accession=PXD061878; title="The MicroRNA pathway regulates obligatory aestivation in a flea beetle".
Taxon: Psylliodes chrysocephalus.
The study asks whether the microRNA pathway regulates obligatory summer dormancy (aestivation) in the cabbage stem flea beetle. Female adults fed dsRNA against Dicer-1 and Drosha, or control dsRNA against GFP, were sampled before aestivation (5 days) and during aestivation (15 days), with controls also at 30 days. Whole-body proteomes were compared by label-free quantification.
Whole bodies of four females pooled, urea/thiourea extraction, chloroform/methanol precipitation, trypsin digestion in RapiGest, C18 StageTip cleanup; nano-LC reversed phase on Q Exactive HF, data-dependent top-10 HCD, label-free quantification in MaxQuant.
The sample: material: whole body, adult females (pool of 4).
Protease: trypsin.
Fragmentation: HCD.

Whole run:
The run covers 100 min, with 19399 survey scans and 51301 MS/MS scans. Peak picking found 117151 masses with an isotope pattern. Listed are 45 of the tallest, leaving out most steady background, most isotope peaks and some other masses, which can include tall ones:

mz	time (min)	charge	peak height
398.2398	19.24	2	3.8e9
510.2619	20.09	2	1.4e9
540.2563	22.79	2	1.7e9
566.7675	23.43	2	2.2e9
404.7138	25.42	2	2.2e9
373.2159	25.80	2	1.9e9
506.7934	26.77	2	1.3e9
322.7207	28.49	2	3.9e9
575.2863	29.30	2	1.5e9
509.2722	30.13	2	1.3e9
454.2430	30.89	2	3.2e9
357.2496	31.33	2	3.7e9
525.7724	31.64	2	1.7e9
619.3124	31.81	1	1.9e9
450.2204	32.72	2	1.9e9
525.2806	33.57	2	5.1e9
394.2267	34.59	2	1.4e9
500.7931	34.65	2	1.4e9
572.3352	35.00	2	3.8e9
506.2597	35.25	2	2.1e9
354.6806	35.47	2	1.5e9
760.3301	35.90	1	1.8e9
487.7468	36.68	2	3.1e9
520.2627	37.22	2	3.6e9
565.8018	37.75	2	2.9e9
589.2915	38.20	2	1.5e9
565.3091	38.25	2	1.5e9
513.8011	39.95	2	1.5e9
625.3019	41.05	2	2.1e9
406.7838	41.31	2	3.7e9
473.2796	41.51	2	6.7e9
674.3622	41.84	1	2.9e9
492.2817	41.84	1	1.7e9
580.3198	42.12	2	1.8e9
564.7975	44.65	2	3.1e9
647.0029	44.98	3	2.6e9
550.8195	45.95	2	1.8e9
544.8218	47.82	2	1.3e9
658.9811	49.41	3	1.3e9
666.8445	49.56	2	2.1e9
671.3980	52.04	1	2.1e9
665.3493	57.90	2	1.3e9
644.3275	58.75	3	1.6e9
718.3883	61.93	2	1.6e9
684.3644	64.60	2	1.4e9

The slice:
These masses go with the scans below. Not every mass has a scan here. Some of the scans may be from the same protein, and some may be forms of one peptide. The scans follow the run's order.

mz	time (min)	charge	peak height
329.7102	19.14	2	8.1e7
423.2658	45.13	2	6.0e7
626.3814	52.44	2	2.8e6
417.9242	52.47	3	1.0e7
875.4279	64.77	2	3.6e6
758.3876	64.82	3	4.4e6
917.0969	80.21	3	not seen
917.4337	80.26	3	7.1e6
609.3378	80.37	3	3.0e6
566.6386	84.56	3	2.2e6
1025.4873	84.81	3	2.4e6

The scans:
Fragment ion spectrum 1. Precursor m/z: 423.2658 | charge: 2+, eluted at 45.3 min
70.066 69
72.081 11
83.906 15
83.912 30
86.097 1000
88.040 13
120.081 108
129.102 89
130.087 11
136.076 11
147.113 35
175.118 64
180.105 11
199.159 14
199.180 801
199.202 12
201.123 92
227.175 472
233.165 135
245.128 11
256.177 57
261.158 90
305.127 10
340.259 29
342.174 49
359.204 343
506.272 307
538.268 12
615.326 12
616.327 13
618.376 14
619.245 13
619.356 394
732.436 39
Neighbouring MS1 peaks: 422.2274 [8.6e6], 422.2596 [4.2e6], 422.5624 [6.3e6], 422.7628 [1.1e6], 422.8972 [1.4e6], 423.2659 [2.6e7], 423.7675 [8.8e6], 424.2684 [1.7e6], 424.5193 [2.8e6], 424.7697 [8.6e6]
Call: LLIFPSR
P(correct): 85%
Not ruled out: something unlisted [15%]
What each peak is:
70.066: immonium P
86.097: immonium L/I
120.081: immonium F
175.118: y1
199.180: a2
227.175: b2
233.165: int(IF-CO)
245.128: int(FP)
261.158: int(IF)
340.259: b3
342.174: y3-NH3
359.204: y3
506.272: y4
619.356: y5
732.436: y6

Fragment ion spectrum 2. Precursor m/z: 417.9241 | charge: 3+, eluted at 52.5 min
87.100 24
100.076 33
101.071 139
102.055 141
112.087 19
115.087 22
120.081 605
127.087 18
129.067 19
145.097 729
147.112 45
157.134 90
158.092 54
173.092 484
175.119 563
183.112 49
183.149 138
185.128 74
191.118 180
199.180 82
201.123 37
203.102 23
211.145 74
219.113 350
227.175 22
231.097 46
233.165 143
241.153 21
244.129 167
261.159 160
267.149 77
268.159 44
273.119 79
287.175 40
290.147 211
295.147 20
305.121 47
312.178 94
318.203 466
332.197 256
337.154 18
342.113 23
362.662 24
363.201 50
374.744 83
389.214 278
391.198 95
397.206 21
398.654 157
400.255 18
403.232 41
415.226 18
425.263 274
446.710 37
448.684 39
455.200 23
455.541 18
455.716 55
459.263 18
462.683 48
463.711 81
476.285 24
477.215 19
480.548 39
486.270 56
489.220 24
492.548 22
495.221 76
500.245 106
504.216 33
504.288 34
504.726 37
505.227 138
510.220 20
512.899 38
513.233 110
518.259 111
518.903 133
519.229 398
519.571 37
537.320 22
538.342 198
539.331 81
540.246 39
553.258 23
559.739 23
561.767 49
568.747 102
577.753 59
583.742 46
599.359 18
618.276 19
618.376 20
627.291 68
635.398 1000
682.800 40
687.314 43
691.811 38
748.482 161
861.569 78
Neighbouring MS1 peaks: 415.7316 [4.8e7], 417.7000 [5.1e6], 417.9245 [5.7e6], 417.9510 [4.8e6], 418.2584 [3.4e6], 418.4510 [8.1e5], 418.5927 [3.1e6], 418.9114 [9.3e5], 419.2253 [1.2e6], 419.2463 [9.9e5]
Call: TAAFLLPIIHR
P(correct): 99%
What each peak is:
112.087: immonium R-NH3
120.081: immonium F
145.097: a2
158.092: y1-NH3
173.092: b2
175.119: y1
183.149: int(LP-CO)
191.118: int(AF-CO)
199.180: int(LL-CO)
211.145: int(LP)
219.113: int(AF)
227.175: int(LL)
233.165: int(FL-CO)
244.129: b3
261.159: int(FL)
312.178: y2
318.203: y5++
332.197: int(AFL)
363.201: a4
374.744: y6++
391.198: b4
403.232: int(AAFL)
425.263: y3
486.270: b5-H2O
538.342: y4
539.331: b10++
599.359: b6-H2O
618.376: y5-NH3
635.398: y5
748.482: y6
861.569: y7

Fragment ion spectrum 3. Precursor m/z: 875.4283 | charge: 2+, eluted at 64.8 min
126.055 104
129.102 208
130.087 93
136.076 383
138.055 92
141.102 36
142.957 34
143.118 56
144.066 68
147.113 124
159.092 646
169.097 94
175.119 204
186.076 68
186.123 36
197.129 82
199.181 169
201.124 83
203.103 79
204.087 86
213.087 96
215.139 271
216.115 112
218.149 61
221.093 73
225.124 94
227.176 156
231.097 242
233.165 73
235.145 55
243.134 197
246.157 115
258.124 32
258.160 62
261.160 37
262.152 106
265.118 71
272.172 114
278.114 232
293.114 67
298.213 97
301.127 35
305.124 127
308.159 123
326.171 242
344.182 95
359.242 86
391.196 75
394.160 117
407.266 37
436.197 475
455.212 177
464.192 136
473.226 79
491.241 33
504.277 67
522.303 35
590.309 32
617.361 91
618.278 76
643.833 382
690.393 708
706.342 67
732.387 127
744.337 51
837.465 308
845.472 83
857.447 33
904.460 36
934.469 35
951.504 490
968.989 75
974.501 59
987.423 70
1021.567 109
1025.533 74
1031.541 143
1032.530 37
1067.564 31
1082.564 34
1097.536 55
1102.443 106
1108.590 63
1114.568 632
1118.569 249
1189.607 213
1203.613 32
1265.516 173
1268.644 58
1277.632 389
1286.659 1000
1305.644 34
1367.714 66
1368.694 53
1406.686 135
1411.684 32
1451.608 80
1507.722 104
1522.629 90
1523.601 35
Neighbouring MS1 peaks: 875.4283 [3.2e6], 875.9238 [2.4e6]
Call: YGGWPASGEIDILESR
P(correct): 99%
What each peak is:
136.076: immonium Y
159.092: immonium W
175.119: y1
221.093: b2
262.152: y2
278.114: b3
301.127: int(GGW)
391.196: y3
436.197: a4
464.192: b4
504.277: y4
617.361: y5
643.833: y12++
732.387: y6
845.472: y7
1031.541: y9
1118.569: y10
1189.607: y11
1268.644: y12-H2O
1286.659: y12

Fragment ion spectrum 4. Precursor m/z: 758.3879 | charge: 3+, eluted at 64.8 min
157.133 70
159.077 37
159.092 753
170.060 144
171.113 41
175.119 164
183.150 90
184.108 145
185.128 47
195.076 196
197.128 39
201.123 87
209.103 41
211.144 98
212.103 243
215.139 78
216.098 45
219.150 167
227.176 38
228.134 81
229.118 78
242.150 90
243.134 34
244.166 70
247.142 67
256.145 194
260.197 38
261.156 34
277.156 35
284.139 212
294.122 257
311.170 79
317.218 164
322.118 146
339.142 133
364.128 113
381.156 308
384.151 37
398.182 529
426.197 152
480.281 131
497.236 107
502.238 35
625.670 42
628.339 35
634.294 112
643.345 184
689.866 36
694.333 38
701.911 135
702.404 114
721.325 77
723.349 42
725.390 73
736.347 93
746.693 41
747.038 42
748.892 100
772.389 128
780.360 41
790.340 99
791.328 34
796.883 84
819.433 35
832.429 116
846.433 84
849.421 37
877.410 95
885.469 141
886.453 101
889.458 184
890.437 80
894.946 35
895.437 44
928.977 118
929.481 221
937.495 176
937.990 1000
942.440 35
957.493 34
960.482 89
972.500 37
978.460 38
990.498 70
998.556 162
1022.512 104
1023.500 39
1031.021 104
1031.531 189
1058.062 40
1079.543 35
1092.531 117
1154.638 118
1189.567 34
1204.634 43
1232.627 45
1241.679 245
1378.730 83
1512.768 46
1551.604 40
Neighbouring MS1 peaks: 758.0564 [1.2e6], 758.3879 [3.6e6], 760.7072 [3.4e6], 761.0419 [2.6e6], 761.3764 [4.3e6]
Call: none found

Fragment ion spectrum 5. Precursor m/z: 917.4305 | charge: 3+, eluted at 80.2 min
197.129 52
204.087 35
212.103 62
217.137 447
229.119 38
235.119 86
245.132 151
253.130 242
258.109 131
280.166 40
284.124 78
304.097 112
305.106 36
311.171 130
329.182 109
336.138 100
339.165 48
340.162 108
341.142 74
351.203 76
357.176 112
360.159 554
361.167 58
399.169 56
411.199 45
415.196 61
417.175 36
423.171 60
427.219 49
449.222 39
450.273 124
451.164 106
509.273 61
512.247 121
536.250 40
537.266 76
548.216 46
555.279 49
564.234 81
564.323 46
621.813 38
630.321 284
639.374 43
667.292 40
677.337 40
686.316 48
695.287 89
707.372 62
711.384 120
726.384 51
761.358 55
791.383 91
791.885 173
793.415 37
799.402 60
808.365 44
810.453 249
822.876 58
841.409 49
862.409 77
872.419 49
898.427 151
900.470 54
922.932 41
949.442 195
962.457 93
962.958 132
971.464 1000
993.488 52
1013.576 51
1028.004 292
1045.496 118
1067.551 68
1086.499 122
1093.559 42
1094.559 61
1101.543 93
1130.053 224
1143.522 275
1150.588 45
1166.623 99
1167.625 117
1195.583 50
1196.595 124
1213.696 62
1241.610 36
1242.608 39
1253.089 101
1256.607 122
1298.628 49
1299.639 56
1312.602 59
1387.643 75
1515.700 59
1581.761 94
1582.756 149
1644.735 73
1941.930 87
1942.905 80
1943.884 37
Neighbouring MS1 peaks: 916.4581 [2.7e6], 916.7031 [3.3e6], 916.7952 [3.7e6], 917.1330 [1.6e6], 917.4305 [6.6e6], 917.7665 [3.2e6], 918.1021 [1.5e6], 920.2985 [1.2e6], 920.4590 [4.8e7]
Call: MLDMGFLPTVEQMLGHSTMPATGER with an M+1 precursor
P(correct): 99%
What each peak is:
217.137: a2
229.119: int(LD)
245.132: b2
258.109: int(EQ)
304.097: int(DMG)
336.138: int(MGF)
339.165: int(VEQ-H2O)
357.176: int(VEQ)
360.159: b3
427.219: int(PTVE)
449.222: int(MGFL)
451.164: int(DMGF)
548.216: b5
555.279: int(PTVEQ)
630.321: y6
667.292: a6
686.316: int(PTVEQM)
695.287: b6
761.358: y7
808.365: b7
822.876: y15++
862.409: y8
872.419: y16++
922.932: y17++
949.442: y9
962.457: y18-H2O++
962.958: y18-NH3++
971.464: y18++
1028.004: y19++
1086.499: y10
1101.543: y20++
1130.053: y21++
1143.522: y11
1195.583: y22++
1253.089: y23++
1256.607: y12
1387.643: y13
1515.700: y14
1644.735: y15
1941.930: y18

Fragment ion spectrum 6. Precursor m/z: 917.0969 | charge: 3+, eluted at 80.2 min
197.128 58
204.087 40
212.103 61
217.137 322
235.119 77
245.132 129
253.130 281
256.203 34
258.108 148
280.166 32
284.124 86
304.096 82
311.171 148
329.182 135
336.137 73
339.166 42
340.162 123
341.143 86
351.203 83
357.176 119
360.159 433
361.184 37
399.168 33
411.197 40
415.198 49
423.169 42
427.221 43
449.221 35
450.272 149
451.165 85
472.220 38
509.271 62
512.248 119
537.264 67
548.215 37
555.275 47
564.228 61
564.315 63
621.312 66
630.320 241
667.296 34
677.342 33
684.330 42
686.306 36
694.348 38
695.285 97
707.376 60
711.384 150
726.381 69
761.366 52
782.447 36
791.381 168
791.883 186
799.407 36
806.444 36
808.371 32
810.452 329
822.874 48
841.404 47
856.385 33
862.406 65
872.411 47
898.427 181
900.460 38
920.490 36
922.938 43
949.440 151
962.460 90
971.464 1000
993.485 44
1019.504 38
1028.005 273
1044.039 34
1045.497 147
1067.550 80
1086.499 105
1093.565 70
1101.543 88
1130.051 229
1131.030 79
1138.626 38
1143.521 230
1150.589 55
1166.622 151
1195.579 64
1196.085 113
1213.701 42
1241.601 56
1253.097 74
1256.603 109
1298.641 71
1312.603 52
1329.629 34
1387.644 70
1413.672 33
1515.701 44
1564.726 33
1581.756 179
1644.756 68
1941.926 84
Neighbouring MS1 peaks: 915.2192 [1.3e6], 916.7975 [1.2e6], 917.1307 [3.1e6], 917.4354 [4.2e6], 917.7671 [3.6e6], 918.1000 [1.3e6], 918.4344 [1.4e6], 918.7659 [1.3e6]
Call: MLDMGFLPTVEQMLGHSTMPATGER
P(correct): 99%
What each peak is:
217.137: a2
245.132: b2
258.108: int(EQ)
304.096: int(DMG)
336.137: int(MGF)
339.166: int(VEQ-H2O)
357.176: int(VEQ)
360.159: b3
361.184: y3
427.221: int(PTVE)
449.221: int(MGFL)
451.165: int(DMGF)
548.215: b5
555.275: int(PTVEQ)
630.320: y6
667.296: a6
695.285: b6
761.366: y7
808.371: b7
822.874: y15++
862.406: y8
872.411: y16++
922.938: y17++
949.440: y9
962.460: y18-H2O++
971.464: y18++
1019.504: y19-NH3++
1028.005: y19++
1086.499: y10
1101.543: y20++
1130.051: y21++
1143.521: y11
1195.579: y22++
1196.085: y22++ M+1
1253.097: y23++
1256.603: y12
1387.644: y13
1515.701: y14
1644.756: y15
1941.926: y18

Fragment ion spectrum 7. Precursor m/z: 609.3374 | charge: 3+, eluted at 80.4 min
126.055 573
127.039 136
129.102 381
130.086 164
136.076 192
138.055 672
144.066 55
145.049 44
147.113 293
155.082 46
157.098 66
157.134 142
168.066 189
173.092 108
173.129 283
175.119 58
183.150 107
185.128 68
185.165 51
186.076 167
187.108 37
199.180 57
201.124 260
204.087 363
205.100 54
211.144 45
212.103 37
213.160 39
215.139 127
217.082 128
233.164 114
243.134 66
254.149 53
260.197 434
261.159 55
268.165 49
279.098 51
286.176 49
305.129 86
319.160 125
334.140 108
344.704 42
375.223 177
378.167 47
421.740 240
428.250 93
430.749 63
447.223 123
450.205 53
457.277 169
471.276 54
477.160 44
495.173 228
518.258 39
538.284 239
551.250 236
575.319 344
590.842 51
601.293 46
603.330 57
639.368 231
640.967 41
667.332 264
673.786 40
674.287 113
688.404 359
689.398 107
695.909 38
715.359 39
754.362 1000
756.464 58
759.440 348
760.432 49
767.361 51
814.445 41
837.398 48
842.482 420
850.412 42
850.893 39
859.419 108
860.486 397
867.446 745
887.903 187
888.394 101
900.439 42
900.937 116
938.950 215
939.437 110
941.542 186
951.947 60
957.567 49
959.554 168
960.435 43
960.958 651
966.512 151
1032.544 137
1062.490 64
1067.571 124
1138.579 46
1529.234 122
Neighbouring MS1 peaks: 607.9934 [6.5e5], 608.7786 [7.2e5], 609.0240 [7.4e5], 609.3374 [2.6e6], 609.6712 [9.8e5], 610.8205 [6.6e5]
Call: KIADFLATVLSEYDIK
P(correct): 99%
What each peak is:
129.102: y1-H2O
130.086: y1-NH3
136.076: immonium Y
147.113: y1
155.082: int(AT-H2O)
157.134: int(IA-CO)
173.092: int(AT)
173.129: int(TV-CO)
185.128: int(IA)
185.165: int(VL-CO)
201.124: int(TV)
213.160: int(VL)
217.082: int(SE)
233.164: int(FL-CO)
260.197: y2
261.159: int(FL)
268.165: int(LAT-H2O)
279.098: int(YD)
286.176: int(LAT)
334.140: int(ADF)
344.704: b6++
375.223: y3
421.740: b8-H2O++
428.250: b4
430.749: b8++
447.223: int(IADF)
471.276: b9-H2O++
495.173: int(SEYD)
538.284: y4
575.319: b5
603.330: p-H2O+++
667.332: y5
688.404: b6
754.362: y6
759.440: b7
842.482: b8-H2O
850.412: y7-NH3
860.486: b8
867.446: y7
941.542: b9-H2O
959.554: b9
966.512: y8
1067.571: y9

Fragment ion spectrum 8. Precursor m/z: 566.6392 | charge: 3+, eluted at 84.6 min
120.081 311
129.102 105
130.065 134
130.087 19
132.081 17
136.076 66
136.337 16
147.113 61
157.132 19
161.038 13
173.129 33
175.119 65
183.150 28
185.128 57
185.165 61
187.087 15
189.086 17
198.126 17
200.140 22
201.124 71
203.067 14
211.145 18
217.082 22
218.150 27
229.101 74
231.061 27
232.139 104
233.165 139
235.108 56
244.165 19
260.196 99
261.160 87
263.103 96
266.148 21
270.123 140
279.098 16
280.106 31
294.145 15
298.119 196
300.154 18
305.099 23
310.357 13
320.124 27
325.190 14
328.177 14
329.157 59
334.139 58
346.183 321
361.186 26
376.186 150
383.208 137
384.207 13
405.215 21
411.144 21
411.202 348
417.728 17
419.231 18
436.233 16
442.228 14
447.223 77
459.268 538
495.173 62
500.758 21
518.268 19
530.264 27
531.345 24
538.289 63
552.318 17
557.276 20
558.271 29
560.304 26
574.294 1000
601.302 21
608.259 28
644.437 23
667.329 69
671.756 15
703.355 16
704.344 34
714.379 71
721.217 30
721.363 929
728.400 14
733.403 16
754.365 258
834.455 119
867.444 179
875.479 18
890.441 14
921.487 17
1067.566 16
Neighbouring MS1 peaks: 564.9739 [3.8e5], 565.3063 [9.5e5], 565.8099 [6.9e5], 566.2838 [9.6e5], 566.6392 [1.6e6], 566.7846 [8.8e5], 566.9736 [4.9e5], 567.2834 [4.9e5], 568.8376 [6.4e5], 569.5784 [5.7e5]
Compared with scan 7, this peptide measures about 128.09 Da lighter. The peaks in common include scan 7's y1, y2, y4, y5, y6, y7 and y9. Shifted by that mass: scan 7's b4 to 300.154 (b3 here), b5 to 447.223 (b4 here), b6 to 560.304 (b5 here).
Call: IADFLATVLSEYDIK
P(correct): 99%
What each peak is:
120.081: immonium F
129.102: y1-H2O
130.087: y1-NH3
136.076: immonium Y
147.113: y1
157.132: a2
185.128: b2
260.196: y2
300.154: b3
419.231: a4
447.223: b4
538.289: y4
560.304: b5
667.329: y5
714.379: b7-H2O
754.365: y6
867.444: y7
1067.566: y9

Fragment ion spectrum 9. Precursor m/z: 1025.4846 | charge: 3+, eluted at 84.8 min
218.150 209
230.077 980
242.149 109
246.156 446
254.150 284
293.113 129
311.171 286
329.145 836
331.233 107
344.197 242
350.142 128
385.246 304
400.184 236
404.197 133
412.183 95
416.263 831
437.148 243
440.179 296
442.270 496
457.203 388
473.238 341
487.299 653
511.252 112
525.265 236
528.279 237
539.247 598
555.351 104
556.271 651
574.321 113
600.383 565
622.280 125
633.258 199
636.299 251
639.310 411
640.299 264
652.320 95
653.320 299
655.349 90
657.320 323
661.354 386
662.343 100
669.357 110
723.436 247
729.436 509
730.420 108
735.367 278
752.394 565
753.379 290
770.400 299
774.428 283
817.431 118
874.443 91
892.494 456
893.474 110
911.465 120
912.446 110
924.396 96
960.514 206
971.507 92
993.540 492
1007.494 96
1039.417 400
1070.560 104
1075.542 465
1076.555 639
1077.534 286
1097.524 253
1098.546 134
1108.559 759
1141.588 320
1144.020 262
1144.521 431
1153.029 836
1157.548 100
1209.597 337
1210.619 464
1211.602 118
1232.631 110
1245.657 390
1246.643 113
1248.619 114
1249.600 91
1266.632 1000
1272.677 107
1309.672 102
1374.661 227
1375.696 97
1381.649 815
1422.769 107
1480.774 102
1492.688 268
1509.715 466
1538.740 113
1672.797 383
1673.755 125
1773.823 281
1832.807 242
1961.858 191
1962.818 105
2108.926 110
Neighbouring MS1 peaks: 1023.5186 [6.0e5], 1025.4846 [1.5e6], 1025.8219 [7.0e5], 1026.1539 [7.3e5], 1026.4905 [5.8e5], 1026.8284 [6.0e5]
Call: DNVAGVTLPVFEC(+57.02)YQDGTDTYELAGLAR
P(correct): 98%
What each peak is:
230.077: b2
242.149: int(LAG)
246.156: y2
293.113: int(YE)
329.145: b3
344.197: int(PVF)
400.184: b4
416.263: y4
437.148: int(FEC(+57.02))
440.179: b5-NH3
457.203: b5
473.238: int(PVFE)
487.299: y5
528.279: a6
539.247: b6-NH3
556.271: b6
600.383: y6
639.310: b7-H2O
640.299: b7-NH3
657.320: b7
729.436: y7
752.394: b8-H2O
753.379: b8-NH3
770.400: b8
892.494: y8
993.540: y9
1108.559: y10
1144.020: y20-H2O++
1144.521: y20-NH3++
1153.029: y20++
1209.597: y11
1248.619: y12-H2O
1249.600: y12-NH3
1266.632: y12
1381.649: y13
1492.688: y14-NH3
1509.715: y14
1672.797: y15
1832.807: y16
1961.858: y17
2108.926: y18

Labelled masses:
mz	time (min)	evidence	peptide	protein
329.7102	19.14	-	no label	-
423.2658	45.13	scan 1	LLIFPSR	V-type proton ATPase subunit D (A0A9P0G544)
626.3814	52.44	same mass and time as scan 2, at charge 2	TAAFLLPIIHR	RNA helicase (A0A9P0D6S9)
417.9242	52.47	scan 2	TAAFLLPIIHR	RNA helicase (A0A9P0D6S9)
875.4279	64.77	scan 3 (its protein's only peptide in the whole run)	YGGWPASGEIDILESR	GH16 domain-containing protein (A0A9P0CUN4) (rests on one peptide)
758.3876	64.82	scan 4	no label	-
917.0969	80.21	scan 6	MLDMGFLPTVEQMLGHSTMPATGER	RNA helicase (A0A9P0D6S9)
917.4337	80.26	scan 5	MLDMGFLPTVEQMLGHSTMPATGER with an M+1 precursor	RNA helicase (A0A9P0D6S9)
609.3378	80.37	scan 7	KIADFLATVLSEYDIK	RNA helicase (A0A9P0D6S9)
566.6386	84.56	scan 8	IADFLATVLSEYDIK	RNA helicase (A0A9P0D6S9)
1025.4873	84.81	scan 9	DNVAGVTLPVFEC(+57.02)YQDGTDTYELAGLAR	V-type proton ATPase subunit D (A0A9P0G544)

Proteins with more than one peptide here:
- Scans 1 and 9: 2 peptides of V-type proton ATPase subunit D (PSYICH_LOCUS3990, A0A9P0G544). These scans cover residues 7-13 and 99-126 of its 247 residues.
- Scans 2, 5, 6, 7 and 8: 4 peptides of RNA helicase (PSYICH_LOCUS15060, A0A9P0D6S9). These scans cover residues 305-315, 417-441 and 516-531 of its 677 residues.